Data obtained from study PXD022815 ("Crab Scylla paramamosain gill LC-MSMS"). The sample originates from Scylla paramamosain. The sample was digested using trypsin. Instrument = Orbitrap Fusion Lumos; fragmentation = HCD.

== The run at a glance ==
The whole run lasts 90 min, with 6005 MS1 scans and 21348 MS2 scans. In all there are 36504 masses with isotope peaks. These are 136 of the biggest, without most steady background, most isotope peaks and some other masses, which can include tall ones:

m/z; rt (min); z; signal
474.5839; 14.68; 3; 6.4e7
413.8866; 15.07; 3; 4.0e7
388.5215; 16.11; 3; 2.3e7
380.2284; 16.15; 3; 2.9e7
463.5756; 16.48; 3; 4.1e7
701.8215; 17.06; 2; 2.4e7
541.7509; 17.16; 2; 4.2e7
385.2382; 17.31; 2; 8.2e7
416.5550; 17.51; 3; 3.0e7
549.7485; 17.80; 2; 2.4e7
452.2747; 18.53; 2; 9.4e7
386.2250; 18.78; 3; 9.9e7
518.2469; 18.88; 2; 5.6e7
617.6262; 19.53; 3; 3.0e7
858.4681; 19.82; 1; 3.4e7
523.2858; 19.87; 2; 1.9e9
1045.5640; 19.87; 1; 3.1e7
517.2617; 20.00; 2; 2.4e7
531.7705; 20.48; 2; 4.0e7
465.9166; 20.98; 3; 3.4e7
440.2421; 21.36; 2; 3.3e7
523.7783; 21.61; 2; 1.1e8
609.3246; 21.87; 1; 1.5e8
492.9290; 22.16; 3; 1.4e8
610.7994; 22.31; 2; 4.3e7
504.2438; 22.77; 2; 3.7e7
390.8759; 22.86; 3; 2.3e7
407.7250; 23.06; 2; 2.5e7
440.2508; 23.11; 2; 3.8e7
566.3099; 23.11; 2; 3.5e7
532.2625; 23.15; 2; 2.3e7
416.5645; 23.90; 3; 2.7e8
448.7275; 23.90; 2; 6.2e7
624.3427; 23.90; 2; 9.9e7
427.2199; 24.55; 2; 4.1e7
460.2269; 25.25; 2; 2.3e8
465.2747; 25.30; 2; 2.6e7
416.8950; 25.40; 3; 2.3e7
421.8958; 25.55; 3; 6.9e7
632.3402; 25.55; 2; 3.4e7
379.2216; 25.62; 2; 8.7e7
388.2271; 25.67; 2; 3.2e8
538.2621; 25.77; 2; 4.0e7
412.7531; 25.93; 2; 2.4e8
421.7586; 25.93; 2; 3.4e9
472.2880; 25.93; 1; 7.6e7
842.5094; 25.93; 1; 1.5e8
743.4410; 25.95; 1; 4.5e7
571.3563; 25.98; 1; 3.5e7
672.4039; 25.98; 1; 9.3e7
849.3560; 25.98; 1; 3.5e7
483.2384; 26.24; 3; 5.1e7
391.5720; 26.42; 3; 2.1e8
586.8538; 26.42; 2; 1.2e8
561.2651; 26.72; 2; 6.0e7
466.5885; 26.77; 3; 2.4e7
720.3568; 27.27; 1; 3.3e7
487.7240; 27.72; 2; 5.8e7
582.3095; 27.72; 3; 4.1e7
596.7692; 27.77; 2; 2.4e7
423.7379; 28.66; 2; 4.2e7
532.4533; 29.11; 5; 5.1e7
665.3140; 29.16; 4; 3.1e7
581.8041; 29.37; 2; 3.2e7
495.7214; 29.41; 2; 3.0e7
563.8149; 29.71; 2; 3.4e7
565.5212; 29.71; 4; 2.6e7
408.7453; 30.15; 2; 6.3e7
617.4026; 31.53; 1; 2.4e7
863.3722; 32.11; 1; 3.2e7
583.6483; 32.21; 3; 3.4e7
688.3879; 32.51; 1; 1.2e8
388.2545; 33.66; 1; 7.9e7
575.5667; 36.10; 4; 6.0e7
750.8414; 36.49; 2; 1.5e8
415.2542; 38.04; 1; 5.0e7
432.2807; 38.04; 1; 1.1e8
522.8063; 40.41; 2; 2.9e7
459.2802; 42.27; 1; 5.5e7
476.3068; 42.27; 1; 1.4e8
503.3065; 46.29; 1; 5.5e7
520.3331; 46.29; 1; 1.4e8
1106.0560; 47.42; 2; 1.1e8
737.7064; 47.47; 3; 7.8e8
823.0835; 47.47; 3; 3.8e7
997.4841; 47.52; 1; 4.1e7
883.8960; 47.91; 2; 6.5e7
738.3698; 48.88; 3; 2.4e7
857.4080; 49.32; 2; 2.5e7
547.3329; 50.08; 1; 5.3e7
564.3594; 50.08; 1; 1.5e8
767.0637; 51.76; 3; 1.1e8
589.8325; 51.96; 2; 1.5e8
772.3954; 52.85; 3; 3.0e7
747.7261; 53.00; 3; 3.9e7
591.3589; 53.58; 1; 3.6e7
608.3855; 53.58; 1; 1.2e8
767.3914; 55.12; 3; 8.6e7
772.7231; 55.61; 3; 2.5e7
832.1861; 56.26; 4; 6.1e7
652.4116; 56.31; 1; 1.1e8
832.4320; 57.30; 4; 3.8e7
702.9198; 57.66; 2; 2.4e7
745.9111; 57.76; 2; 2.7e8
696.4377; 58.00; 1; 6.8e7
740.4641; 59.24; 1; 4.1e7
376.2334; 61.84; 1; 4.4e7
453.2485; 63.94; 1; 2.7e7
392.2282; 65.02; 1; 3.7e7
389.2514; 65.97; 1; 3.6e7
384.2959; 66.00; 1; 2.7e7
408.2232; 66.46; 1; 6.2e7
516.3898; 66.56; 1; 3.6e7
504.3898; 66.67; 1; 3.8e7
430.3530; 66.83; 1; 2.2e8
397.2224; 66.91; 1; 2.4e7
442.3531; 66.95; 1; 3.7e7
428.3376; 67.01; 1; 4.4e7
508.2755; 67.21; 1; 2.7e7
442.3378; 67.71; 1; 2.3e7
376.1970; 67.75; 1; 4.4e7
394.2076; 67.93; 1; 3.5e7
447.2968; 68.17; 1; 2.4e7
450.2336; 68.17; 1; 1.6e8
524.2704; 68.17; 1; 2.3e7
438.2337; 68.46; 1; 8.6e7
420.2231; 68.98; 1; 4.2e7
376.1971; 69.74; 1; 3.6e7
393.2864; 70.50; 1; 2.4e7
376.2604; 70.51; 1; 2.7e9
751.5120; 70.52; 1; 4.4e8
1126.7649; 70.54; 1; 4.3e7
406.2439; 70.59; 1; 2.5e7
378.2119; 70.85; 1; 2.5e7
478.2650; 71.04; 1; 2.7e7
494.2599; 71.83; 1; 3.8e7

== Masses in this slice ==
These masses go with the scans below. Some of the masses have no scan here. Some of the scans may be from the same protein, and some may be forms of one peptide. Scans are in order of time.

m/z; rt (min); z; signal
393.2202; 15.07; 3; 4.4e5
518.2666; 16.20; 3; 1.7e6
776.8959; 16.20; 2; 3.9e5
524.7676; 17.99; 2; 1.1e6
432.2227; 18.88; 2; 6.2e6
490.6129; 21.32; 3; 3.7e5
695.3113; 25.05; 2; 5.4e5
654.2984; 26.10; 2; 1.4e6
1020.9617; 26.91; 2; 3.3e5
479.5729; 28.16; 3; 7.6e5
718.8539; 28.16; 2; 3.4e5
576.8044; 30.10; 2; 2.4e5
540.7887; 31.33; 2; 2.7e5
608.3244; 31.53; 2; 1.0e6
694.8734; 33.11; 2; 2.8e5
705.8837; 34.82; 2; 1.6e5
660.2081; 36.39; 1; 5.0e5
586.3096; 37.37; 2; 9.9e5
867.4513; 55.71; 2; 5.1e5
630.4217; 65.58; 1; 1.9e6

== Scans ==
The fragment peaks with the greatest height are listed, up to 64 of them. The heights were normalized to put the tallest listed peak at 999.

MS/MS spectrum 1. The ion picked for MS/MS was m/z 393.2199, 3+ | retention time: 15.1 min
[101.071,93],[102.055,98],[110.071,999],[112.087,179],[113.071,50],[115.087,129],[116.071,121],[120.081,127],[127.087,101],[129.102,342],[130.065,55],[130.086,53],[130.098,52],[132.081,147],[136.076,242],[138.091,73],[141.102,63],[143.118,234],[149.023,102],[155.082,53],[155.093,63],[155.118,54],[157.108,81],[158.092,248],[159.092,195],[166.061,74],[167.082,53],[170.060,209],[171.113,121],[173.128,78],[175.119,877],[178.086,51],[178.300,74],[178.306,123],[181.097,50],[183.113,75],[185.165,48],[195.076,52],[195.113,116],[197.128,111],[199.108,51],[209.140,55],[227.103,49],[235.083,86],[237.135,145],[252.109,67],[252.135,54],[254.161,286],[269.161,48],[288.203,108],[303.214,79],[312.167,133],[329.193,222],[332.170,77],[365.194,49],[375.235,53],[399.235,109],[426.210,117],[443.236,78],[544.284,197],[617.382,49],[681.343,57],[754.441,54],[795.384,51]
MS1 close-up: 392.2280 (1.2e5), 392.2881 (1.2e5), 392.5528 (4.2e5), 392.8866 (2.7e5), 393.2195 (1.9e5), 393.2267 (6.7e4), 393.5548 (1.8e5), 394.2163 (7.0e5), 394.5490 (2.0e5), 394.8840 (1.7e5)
Peptide: VAVLNHTNPGR - 0.99
Source protein: Coronin-7 (O3P69_013515, A0AAW0SA55)
Assignments: imm H (110.071) | imm R-17 (112.087) | int. PG-28 (127.087) | a2 (143.118) | int. PG (155.082) | y1-18 (157.108) | y1-17 (158.092) | b2 (171.113) | y1 (175.119) | int. NH (252.109) | y3-17 (312.167) | y3 (329.193) | y6-18^2 (332.170) | int. LNH (365.194) | y4-17 (426.210) | y4 (443.236) | y5 (544.284) | y6 (681.343) | y7 (795.384)

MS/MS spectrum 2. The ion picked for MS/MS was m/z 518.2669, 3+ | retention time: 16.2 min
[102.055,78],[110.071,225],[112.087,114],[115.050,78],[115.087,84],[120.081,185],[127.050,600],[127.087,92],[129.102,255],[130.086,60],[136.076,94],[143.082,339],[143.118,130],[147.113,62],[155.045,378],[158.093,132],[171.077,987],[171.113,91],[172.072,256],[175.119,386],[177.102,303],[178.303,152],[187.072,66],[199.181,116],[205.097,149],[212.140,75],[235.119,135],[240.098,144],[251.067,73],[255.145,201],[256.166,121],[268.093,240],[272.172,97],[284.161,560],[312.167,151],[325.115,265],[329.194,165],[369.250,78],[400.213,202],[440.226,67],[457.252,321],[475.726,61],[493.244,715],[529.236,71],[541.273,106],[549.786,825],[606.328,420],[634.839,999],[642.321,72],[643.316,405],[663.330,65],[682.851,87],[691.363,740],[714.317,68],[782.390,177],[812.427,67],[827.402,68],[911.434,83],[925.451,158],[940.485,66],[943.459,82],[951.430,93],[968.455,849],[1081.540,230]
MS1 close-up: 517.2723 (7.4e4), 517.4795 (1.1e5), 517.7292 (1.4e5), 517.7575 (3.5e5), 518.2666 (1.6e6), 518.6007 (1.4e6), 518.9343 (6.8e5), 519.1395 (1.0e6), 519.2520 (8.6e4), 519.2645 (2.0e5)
Peptide: GNP[+15.9949]GLIGERGEQGPR - 0.90
Source protein: Fibrillar collagen NC1 domain-containing protein (O3P69_004442, A0AAW0UDI9)
Assignments: imm E (102.055) | imm R-17 (112.087) | int. P[+15.9949]G-28 (143.082) | int. GL-28 (143.118) | b2-17 (155.045) | y1-17 (158.093) | int. P[+15.9949]G (171.077) | int. GL (171.113) | b2 (172.072) | y1 (175.119) | int. GE (187.072) | y2-17 (255.145) | b3-17 (268.093) | y2 (272.172) | int. P[+15.9949]GL (284.161) | y3-17 (312.167) | b4-17 (325.115) | y3 (329.194) | y7^2 (400.213) | y4-17 (440.226) | y4 (457.252) | y9^2 (493.244) | y10-17^2 (541.273) | y10^2 (549.786) | y11^2 (606.328) | y12^2 (634.839) | y6 (643.316) | y13-17^2 (682.851) | y13^2 (691.363) | y7-17 (782.390) | y8-17 (911.434) | y9-17 (968.455) | y10-17 (1081.540)

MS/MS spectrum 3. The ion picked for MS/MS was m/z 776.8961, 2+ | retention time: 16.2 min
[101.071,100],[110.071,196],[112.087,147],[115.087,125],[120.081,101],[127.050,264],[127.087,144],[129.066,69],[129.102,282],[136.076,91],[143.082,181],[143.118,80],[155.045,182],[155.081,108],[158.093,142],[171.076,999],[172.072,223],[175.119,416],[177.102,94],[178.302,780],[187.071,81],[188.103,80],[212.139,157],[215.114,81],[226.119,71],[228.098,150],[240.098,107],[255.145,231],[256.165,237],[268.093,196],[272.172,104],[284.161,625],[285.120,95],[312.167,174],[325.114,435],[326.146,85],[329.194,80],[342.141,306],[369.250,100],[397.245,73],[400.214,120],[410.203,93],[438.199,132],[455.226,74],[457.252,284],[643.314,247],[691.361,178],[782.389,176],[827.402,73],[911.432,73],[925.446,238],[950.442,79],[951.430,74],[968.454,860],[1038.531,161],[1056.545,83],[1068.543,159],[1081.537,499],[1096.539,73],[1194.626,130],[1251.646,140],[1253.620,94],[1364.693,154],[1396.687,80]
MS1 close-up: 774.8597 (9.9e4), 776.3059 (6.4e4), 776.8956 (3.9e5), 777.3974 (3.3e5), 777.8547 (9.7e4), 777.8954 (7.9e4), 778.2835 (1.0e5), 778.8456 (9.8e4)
Same neutral mass as scan 2, at another charge and at about the same time. Recurring here: that scan's b2, y1, y2, y3, y4, y6, y7^2 and y13^2.
Peptide: GNP[+15.9949]GLIGERGEQGPR - 0.90
Source protein: Fibrillar collagen NC1 domain-containing protein (O3P69_004442, A0AAW0UDI9)
Assignments: imm Q (101.071) | imm R-17 (112.087) | int. GP-28 (127.087) | int. P[+15.9949]G-28 (143.082) | b2-17 (155.045) | int. GP (155.081) | y1-17 (158.093) | int. P[+15.9949]G (171.076) | b2 (172.072) | y1 (175.119) | int. GE (187.071) | int. NP[+15.9949] (228.098) | y2-17 (255.145) | b3-17 (268.093) | y2 (272.172) | int. P[+15.9949]GL (284.161) | b3 (285.120) | y3-17 (312.167) | b4-17 (325.114) | y3 (329.194) | b4 (342.141) | int. P[+15.9949]GLI (397.245) | y7^2 (400.214) | b5-17 (438.199) | b5 (455.226) | y4 (457.252) | y6 (643.314) | y13^2 (691.361) | y7-17 (782.389) | y8-17 (911.432) | y9-17 (968.454) | a11 (1068.543) | y10-17 (1081.537) | b11 (1096.539) | y11-17 (1194.626) | y12-17 (1251.646) | y13-17 (1364.693)

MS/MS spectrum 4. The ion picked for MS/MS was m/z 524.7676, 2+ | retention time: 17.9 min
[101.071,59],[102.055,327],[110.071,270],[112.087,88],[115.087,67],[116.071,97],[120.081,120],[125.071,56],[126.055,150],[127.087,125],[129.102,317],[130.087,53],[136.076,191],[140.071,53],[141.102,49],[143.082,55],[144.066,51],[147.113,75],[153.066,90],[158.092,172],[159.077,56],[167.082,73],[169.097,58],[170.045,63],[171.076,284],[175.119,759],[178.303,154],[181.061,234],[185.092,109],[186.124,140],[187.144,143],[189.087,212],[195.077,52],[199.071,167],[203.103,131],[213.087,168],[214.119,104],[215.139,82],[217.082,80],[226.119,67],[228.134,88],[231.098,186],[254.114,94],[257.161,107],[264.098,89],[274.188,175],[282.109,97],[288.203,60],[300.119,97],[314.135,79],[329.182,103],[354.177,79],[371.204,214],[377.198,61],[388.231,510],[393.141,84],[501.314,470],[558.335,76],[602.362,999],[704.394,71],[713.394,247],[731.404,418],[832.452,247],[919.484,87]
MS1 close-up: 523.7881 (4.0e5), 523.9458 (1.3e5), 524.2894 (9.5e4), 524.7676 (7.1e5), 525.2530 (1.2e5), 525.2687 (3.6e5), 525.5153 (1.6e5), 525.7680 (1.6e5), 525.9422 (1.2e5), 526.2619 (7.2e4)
Peptide: ESTETINVR - 0.99
Source protein: Epidermal cell surface receptor (O3P69_006595, A0AAW0U3A4)
Assignments: a1 (102.055) | imm R-17 (112.087) | y1-17 (158.092) | y1 (175.119) | int. NV-28 (186.124) | int. TI-28 (187.144) | a2 (189.087) | b2-18 (199.071) | int. TE-28 (203.103) | int. TE-18 (213.087) | int. NV (214.119) | int. TI (215.139) | b2 (217.082) | int. IN (228.134) | int. TE (231.098) | y2-17 (257.161) | y2 (274.188) | b3-18 (300.119) | int. TIN (329.182) | y3-17 (371.204) | y3 (388.231) | y4 (501.314) | y5 (602.362) | y6-18 (713.394) | y6 (731.404) | y7 (832.452) | y8 (919.484)

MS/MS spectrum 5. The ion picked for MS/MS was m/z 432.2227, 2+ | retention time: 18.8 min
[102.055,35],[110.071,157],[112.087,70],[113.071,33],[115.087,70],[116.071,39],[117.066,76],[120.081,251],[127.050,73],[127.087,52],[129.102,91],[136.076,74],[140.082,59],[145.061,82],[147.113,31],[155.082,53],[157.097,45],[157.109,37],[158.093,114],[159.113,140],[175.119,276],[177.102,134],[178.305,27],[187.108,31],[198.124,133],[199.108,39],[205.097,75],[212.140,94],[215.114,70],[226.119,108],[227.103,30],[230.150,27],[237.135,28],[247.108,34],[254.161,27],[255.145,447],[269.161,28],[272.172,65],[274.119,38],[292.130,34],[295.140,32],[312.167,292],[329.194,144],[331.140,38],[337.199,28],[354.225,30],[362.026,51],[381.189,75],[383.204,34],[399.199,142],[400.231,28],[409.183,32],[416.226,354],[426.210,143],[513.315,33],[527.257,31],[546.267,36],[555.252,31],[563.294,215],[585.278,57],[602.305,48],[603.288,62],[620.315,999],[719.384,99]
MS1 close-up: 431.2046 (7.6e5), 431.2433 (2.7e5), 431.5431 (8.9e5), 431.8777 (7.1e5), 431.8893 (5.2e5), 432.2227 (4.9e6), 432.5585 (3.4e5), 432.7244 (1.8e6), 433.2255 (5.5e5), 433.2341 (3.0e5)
Peptide: GSVGFSGPR - 0.99
Source protein: Fibrillar collagen NC1 domain-containing protein (O3P69_004442, A0AAW0UDI9)
Assignments: imm R-17 (112.087) | a2 (117.066) | imm F (120.081) | b2-18 (127.050) | int. GP-28 (127.087) | int. VG-28 (129.102) | b2 (145.061) | int. GP (155.082) | int. VG (157.097) | y1-18 (157.109) | y1-17 (158.093) | int. SV-28 (159.113) | y1 (175.119) | int. GF-28 (177.102) | int. SV (187.108) | int. GF (205.097) | b3-18 (226.119) | y2-18 (254.161) | y2-17 (255.145) | y2 (272.172) | int. GFS-18 (274.119) | int. GFS (292.130) | y3-17 (312.167) | y3 (329.194) | y4-17 (399.199) | y4 (416.226) | y5-17 (546.267) | y5 (563.294) | y6-18 (602.305) | y6-17 (603.288) | y6 (620.315) | y7 (719.384)

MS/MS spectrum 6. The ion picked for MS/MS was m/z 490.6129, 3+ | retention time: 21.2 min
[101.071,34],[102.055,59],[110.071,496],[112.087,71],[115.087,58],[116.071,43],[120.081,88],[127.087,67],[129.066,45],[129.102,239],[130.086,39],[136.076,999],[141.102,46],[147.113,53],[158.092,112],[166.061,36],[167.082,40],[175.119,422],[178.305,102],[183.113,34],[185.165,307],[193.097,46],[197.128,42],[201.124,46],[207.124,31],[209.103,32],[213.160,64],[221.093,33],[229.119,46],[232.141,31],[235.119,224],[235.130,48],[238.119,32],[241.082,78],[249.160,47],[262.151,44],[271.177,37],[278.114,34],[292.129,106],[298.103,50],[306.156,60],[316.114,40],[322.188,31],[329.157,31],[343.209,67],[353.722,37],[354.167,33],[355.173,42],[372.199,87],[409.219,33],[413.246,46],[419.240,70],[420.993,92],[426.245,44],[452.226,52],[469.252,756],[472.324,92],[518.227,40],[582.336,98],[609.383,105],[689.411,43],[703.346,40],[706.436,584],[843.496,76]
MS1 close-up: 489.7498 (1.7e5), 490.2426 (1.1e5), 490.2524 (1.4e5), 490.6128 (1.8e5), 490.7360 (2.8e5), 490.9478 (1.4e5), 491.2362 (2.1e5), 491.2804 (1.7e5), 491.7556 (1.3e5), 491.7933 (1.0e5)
Peptide: LVEEGVHPHAIIR - 0.99
Source protein: T-complex protein 1 subunit eta (O3P69_009881, A0AAW0SMD2)
Assignments: imm E (102.055) | imm H (110.071) | imm R-17 (112.087) | y1-17 (158.092) | y1 (175.119) | a2 (185.165) | b2 (213.160) | y2-17 (271.177) | int. EEG-18 (298.103) | int. PHA (306.156) | int. EEG (316.114) | int. HAI (322.188) | y6^2 (353.722) | int. PHAI (419.240) | y4 (472.324) | y5 (609.383) | y6-17 (689.411) | y6 (706.436) | y7 (843.496)

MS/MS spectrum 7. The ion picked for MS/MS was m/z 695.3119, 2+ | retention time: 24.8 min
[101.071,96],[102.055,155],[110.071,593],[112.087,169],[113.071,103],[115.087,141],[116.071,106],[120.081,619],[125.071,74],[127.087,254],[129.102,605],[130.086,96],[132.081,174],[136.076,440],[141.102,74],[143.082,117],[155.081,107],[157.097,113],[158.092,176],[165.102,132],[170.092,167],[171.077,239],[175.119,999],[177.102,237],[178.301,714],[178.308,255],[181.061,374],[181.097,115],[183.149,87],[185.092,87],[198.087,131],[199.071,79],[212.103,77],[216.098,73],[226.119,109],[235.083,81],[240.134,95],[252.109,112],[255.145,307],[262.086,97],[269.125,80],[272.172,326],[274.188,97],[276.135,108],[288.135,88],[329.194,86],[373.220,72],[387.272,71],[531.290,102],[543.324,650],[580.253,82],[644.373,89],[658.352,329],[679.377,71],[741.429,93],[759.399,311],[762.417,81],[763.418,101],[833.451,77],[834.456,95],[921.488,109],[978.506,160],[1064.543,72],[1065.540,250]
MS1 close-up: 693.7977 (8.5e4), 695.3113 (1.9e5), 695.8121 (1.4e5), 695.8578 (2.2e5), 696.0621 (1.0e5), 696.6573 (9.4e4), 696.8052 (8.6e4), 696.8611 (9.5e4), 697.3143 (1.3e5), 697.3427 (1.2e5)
Peptide: NM[+15.9949]SGSAM[+15.9949]YELVR - 0.30; else something else - 0.70
Source protein: H(+)-transporting two-sector ATPase (O3P69_014476, A0AAW0TBR7), if the peptide is right
Assignments: imm E (102.055) | imm R-17 (112.087) | imm Y (136.076) | y1-17 (158.092) | y1 (175.119) | b2-64 (198.087) | b2 (262.086) | y2 (274.188) | y3 (387.272) | y5 (679.377) | y6-64 (762.417) | y7-64 (833.451) | y10-64 (1064.543)

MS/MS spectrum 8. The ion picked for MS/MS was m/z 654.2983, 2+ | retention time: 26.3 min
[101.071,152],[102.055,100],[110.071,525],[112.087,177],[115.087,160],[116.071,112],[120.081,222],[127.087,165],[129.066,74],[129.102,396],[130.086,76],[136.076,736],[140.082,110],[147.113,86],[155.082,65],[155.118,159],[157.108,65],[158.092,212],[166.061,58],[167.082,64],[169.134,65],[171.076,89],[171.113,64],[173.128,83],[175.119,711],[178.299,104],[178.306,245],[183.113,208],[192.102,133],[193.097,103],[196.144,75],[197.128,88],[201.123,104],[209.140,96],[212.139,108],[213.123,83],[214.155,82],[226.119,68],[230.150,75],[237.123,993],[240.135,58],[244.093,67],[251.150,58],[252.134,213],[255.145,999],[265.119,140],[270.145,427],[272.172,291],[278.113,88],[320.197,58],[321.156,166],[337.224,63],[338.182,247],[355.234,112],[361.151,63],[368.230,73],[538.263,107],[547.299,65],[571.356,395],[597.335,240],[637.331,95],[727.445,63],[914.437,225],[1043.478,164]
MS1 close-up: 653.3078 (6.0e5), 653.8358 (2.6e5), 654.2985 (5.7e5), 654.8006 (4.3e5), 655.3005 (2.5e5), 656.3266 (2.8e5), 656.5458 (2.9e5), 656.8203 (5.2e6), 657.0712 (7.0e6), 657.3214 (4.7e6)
Peptide: TYEGGYVAEYR - 0.99
Source protein: Epidermal cell surface receptor (O3P69_006595, A0AAW0U3A4)
Assignments: imm E (102.055) | imm R-17 (112.087) | imm Y (136.076) | y1-18 (157.108) | y1-17 (158.092) | y1 (175.119) | a2 (237.123) | int. EGG (244.093) | b2 (265.119) | int. GGY (278.113) | y2-17 (321.156) | y2 (338.182) | y4 (538.263) | y5 (637.331) | y8 (914.437) | y9 (1043.478)

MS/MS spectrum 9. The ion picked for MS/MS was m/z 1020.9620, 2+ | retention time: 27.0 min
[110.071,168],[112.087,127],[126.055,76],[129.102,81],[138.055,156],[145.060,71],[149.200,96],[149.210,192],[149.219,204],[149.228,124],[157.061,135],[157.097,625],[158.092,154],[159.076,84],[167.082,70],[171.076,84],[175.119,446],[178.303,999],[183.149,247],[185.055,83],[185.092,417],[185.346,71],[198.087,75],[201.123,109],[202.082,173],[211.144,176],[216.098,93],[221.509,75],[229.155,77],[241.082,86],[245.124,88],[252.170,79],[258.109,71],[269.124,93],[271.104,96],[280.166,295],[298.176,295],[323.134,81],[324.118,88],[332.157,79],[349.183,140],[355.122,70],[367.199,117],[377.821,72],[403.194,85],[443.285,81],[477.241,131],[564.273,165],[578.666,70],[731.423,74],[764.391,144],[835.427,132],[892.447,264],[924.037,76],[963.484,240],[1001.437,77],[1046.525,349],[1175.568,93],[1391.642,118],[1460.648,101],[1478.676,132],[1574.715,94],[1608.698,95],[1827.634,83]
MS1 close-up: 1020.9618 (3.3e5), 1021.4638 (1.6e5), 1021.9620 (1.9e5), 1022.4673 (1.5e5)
Peptide: SPLSNSSEEM[+15.9949]AGASLSGASSR - 0.99
Source protein: PDZ and LIM domain protein Zasp (O3P69_013576, A0AAW0SQH9)
Assignments: imm R-17 (112.087) | int. SG (145.060) | a2 (157.097) | y1-17 (158.092) | int. AS (159.076) | b2-18 (167.082) | y1 (175.119) | int. PL-28 (183.149) | b2 (185.092) | int. GAS-18 (198.087) | int. LS (201.123) | int. SN (202.082) | int. PL (211.144) | int. GAS (216.098) | y2-17 (245.124) | b3-18 (280.166) | b3 (298.176) | y3-17 (332.157) | y3 (349.183) | b4-18 (367.199) | y4-17 (403.194) | y5 (477.241) | y6 (564.273) | y8 (764.391) | y9 (835.427) | y10 (892.447) | y11 (963.484) | y12-64 (1046.525) | y13-64 (1175.568) | y15-64 (1391.642) | y16-64 (1478.676)

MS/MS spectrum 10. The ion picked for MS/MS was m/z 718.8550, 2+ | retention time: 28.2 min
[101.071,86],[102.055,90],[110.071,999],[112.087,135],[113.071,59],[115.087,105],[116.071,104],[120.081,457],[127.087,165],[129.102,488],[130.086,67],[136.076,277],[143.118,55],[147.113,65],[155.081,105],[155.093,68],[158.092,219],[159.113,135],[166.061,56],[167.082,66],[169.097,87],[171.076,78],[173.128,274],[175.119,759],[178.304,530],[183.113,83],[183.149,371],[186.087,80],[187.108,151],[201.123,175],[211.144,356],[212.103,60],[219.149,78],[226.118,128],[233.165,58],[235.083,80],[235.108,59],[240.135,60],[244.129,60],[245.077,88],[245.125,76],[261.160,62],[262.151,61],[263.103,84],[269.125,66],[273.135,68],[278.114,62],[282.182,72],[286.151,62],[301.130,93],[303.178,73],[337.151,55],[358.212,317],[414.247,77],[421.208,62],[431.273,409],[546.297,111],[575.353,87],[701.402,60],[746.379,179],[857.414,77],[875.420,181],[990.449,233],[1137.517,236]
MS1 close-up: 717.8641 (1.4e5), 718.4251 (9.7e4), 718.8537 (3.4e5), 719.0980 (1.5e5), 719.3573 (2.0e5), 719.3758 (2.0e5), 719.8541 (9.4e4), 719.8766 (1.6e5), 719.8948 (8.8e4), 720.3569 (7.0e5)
Peptide: VSIFDEAEDKQR - 0.99
Source protein: Epidermal cell surface receptor (O3P69_006595, A0AAW0U3A4)
Assignments: imm Q (101.071) | imm E (102.055) | imm R-17 (112.087) | imm F (120.081) | y1-17 (158.092) | a2 (159.113) | b2-18 (169.097) | y1 (175.119) | b2 (187.108) | b3-18 (282.182) | y2-17 (286.151) | y2 (303.178) | y3-17 (414.247) | y3 (431.273) | y4 (546.297) | y6 (746.379) | y7-18 (857.414) | y7 (875.420) | y8 (990.449) | y9 (1137.517)

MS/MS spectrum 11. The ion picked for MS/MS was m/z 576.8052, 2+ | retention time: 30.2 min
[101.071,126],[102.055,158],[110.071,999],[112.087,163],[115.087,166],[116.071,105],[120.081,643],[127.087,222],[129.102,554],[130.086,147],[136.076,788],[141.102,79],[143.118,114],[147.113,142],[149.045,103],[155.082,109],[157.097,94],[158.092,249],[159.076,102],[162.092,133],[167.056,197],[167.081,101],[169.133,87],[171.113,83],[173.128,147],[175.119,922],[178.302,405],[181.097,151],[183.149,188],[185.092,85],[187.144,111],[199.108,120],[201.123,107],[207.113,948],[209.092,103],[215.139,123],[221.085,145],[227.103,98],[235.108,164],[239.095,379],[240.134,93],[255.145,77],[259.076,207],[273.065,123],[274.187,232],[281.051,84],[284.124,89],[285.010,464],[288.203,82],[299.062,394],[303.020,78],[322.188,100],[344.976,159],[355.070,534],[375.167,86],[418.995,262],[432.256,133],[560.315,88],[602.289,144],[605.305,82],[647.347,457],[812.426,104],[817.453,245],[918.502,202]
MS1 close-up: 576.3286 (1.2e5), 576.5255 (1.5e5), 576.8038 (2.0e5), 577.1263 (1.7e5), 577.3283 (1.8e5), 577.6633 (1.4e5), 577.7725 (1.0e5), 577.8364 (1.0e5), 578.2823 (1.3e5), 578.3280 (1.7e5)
Peptide: SFTGISQGSLR - 0.99
Source protein: Cuticle protein (O3P69_006395, A0AAW0U273)
Assignments: imm Q (101.071) | imm R-17 (112.087) | imm F (120.081) | y1-17 (158.092) | y1 (175.119) | a2 (207.113) | b2 (235.108) | y2 (288.203) | b4-18 (375.167) | y4 (432.256) | y5 (560.315) | y6 (647.347) | y8 (817.453) | y9 (918.502)

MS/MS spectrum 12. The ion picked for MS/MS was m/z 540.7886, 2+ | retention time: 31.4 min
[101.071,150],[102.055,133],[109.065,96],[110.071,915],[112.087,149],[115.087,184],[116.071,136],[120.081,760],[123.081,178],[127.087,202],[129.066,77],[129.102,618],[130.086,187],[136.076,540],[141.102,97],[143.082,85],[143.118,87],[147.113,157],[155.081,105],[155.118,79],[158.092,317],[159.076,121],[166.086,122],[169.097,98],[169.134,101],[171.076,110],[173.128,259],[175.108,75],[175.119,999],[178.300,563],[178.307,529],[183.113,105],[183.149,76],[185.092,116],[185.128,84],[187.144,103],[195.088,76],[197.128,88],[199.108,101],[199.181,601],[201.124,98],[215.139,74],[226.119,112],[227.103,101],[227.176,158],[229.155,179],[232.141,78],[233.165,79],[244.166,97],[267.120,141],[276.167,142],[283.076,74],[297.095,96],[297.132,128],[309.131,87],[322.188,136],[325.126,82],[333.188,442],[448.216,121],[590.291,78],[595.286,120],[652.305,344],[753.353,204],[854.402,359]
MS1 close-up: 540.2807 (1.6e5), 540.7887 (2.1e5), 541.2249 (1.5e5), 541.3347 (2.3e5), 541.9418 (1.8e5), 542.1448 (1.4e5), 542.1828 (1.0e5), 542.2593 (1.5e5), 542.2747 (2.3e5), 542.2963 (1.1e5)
Peptide: LLTTGFDSAR - 0.99
Source protein: Coronin-7 (O3P69_013515, A0AAW0SA55)
Assignments: imm R-17 (112.087) | imm F (120.081) | y1-17 (158.092) | y1 (175.119) | a2 (199.181) | b2 (227.176) | y3 (333.188) | y4 (448.216) | y5 (595.286) | y6 (652.305) | y7 (753.353) | y8 (854.402)

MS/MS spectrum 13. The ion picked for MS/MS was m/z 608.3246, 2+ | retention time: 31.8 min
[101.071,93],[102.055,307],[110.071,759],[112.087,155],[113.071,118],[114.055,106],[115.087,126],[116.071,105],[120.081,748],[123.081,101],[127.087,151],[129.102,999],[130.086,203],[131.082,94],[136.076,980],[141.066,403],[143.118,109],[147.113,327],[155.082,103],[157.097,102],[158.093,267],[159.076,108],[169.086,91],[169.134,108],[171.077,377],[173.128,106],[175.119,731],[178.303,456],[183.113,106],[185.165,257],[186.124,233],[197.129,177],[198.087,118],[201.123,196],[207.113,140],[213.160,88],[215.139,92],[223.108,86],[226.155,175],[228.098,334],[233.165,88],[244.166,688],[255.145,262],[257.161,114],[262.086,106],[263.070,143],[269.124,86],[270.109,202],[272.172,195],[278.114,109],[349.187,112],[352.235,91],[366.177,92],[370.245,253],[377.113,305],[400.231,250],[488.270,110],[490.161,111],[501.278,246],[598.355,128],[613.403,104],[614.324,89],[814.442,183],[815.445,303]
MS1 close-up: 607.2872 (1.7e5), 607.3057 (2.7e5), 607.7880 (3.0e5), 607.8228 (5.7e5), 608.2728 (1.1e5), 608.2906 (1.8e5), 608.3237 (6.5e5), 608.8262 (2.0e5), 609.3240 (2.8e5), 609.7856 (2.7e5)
Peptide: [+42.0106]-AGGM[+15.9949]DLAGKLPK - 0.99
Source protein: H(+)-transporting two-sector ATPase (O3P69_014476, A0AAW0TBR7)
Assignments: b1 (114.055) | y1-18 (129.102) | y1-17 (130.086) | y1 (147.113) | b2 (171.077) | y2-18 (226.155) | b3 (228.098) | y2 (244.166) | b5 (490.161) | y6 (613.403)

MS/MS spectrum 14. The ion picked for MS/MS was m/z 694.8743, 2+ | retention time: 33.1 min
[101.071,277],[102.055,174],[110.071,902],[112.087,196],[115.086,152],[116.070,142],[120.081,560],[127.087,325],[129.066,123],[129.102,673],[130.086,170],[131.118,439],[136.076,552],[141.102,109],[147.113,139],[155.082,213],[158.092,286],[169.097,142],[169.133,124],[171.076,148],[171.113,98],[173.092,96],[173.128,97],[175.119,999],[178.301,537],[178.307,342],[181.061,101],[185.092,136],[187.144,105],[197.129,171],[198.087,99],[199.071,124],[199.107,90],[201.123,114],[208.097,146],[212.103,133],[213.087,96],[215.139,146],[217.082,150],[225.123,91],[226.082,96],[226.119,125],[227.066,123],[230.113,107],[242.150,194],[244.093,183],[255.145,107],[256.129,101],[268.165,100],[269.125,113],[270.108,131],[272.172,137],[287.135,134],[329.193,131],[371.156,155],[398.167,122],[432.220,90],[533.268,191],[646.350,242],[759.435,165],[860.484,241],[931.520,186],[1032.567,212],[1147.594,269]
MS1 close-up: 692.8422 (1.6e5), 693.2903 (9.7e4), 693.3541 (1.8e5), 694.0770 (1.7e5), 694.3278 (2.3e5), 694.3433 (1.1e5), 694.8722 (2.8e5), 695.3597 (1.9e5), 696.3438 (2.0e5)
Peptide: LQDTATILTQER - 0.99
Source protein: Pre-mRNA-processing factor 19 (O3P69_018609, A0AAW0T327)
Assignments: imm Q (101.071) | imm E (102.055) | imm R-17 (112.087) | y1-17 (158.092) | y1 (175.119) | b2-17 (225.123) | b2 (242.150) | y2-17 (287.135) | y3 (432.220) | y4 (533.268) | y5 (646.350) | y6 (759.435) | y7 (860.484) | y8 (931.520) | y9 (1032.567) | y10 (1147.594)

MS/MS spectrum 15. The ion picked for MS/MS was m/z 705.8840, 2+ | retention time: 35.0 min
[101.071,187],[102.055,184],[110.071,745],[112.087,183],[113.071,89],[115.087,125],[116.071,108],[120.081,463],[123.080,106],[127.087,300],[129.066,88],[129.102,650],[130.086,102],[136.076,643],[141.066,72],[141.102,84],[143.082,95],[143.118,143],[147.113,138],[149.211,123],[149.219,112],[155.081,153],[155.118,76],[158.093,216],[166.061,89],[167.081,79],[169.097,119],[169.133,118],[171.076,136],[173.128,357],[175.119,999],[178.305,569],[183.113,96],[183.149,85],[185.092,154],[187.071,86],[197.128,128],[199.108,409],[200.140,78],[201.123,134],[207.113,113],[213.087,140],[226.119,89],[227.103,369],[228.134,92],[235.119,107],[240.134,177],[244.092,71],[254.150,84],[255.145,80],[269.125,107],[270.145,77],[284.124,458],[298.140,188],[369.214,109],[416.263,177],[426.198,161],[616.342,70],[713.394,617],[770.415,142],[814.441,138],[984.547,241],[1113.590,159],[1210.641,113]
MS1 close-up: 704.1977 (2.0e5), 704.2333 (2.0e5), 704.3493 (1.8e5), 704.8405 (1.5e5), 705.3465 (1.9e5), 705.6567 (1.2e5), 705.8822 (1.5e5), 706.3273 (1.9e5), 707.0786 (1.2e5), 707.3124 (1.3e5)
Peptide: TVPEGLTPAEQIR - 0.99
Source protein: Pre-mRNA-processing factor 19 (O3P69_018609, A0AAW0T327)
Assignments: imm Q (101.071) | imm E (102.055) | imm R-17 (112.087) | y1-17 (158.093) | a2 (173.128) | y1 (175.119) | b2-18 (183.113) | b2 (201.123) | int. TPA (270.145) | int. PEG (284.124) | int. PAE (298.140) | int. GLTP (369.214) | y3 (416.263) | int. PAEQ (426.198) | y5 (616.342) | y6 (713.394) | y7 (814.441) | y9 (984.547) | y10 (1113.590) | y11 (1210.641)

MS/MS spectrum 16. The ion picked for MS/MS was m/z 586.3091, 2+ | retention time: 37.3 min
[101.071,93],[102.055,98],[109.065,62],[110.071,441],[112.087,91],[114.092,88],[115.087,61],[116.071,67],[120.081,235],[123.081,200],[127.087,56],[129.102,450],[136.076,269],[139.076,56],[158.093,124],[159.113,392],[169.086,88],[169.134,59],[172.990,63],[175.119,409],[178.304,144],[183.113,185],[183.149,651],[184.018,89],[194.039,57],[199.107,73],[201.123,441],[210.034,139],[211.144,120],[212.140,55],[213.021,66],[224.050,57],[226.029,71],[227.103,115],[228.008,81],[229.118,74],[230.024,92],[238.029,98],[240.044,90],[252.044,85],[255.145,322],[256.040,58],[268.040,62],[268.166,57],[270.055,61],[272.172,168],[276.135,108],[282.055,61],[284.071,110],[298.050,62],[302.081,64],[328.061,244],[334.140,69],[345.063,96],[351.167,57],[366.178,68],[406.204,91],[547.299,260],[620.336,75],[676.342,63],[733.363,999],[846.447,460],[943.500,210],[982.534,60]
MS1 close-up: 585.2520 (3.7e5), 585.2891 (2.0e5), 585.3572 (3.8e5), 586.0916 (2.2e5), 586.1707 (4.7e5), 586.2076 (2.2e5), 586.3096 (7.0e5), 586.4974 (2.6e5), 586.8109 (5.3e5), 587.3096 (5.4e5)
Peptide: EVPIGEFQPR - 0.99
Source protein: Epidermal cell surface receptor (O3P69_006595, A0AAW0U3A4)
Assignments: imm Q (101.071) | a1 (102.055) | imm R-17 (112.087) | imm F (120.081) | y1-17 (158.093) | y1 (175.119) | a2 (201.123) | b2 (229.118) | y2-17 (255.145) | int. PIG (268.166) | y2 (272.172) | int. GEF (334.140) | y4 (547.299) | y5 (676.342) | y6 (733.363) | y7 (846.447) | y8 (943.500)

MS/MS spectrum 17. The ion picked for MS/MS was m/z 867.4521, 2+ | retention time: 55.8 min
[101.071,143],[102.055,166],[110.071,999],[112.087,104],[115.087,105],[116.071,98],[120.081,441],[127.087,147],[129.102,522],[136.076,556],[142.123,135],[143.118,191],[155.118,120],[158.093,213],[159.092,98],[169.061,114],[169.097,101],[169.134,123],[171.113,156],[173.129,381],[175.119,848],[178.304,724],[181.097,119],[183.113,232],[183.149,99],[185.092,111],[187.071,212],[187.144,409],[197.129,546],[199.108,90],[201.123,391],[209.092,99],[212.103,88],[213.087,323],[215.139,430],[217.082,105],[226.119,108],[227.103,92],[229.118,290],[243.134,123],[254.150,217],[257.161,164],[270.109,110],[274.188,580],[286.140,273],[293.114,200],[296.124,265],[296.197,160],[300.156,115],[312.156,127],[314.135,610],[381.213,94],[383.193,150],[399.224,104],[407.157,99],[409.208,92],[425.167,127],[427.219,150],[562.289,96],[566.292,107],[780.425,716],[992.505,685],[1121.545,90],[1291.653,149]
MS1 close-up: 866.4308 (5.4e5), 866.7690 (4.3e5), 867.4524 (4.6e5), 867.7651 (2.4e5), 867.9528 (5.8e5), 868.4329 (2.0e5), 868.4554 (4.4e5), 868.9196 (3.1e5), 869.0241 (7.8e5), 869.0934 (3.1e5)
Peptide: LTVEGLEPDTLYEVR - 0.99
Source protein: Epidermal cell surface receptor (O3P69_006595, A0AAW0U3A4)
Assignments: imm E (102.055) | imm R-17 (112.087) | imm Y (136.076) | y1-17 (158.093) | y1 (175.119) | a2 (187.144) | b2-18 (197.129) | b2 (215.139) | y2-17 (257.161) | y2 (274.188) | int. VEG (286.140) | int. PDT-18 (296.124) | b3-18 (296.197) | int. EGL (300.156) | int. PDT (314.135) | int. VEGL (399.224) | int. PDTL (427.219) | y4 (566.292) | y6 (780.425) | y8 (992.505) | y9 (1121.545) | y11 (1291.653)

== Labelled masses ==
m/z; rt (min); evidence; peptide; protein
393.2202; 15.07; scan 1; VAVLNHTNPGR; Coronin-7 (A0AAW0SA55)
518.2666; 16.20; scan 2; GNP[+15.9949]GLIGERGEQGPR; Fibrillar collagen NC1 domain-containing protein (A0AAW0UDI9)
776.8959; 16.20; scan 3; GNP[+15.9949]GLIGERGEQGPR; Fibrillar collagen NC1 domain-containing protein (A0AAW0UDI9)
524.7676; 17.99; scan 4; ESTETINVR; Epidermal cell surface receptor (A0AAW0U3A4)
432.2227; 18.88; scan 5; GSVGFSGPR; Fibrillar collagen NC1 domain-containing protein (A0AAW0UDI9)
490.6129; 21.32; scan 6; LVEEGVHPHAIIR; T-complex protein 1 subunit eta (A0AAW0SMD2)
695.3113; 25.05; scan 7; NM[+15.9949]SGSAM[+15.9949]YELVR (only a guess); H(+)-transporting two-sector ATPase (A0AAW0TBR7), if the peptide is right
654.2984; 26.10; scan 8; TYEGGYVAEYR; Epidermal cell surface receptor (A0AAW0U3A4)
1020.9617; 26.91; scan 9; SPLSNSSEEM[+15.9949]AGASLSGASSR; PDZ and LIM domain protein Zasp (A0AAW0SQH9)
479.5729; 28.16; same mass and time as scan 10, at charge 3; VSIFDEAEDKQR; Epidermal cell surface receptor (A0AAW0U3A4)
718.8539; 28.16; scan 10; VSIFDEAEDKQR; Epidermal cell surface receptor (A0AAW0U3A4)
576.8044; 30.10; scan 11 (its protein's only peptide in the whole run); SFTGISQGSLR; Cuticle protein (A0AAW0U273) (rests on one peptide)
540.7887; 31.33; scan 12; LLTTGFDSAR; Coronin-7 (A0AAW0SA55)
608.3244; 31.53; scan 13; [+42.0106]-AGGM[+15.9949]DLAGKLPK; H(+)-transporting two-sector ATPase (A0AAW0TBR7)
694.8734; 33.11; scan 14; LQDTATILTQER; Pre-mRNA-processing factor 19 (A0AAW0T327)
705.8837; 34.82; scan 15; TVPEGLTPAEQIR; Pre-mRNA-processing factor 19 (A0AAW0T327)
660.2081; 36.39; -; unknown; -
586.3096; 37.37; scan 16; EVPIGEFQPR; Epidermal cell surface receptor (A0AAW0U3A4)
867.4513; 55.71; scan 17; LTVEGLEPDTLYEVR; Epidermal cell surface receptor (A0AAW0U3A4)
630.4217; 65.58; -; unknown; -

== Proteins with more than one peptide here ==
- Scans 1 and 12: 2 peptides of Coronin-7 (O3P69_013515, A0AAW0SA55). These scans cover residues 23-32 and 155-165 of its 587 residues.
- Scans 2, 3 and 5: 2 peptides of Fibrillar collagen NC1 domain-containing protein (O3P69_004442, A0AAW0UDI9). These scans cover residues 588-596 and 705-719 of its 1708 residues.
- Scans 4, 8, 10, 16 and 17: 5 peptides of Epidermal cell surface receptor (O3P69_006595, A0AAW0U3A4). These scans cover residues 305-315 and 332-377 of its 1756 residues.
- Scans 14 and 15: 2 peptides of Pre-mRNA-processing factor 19 (O3P69_018609, A0AAW0T327). These scans cover residues 177-188 and 194-206 of its 505 residues.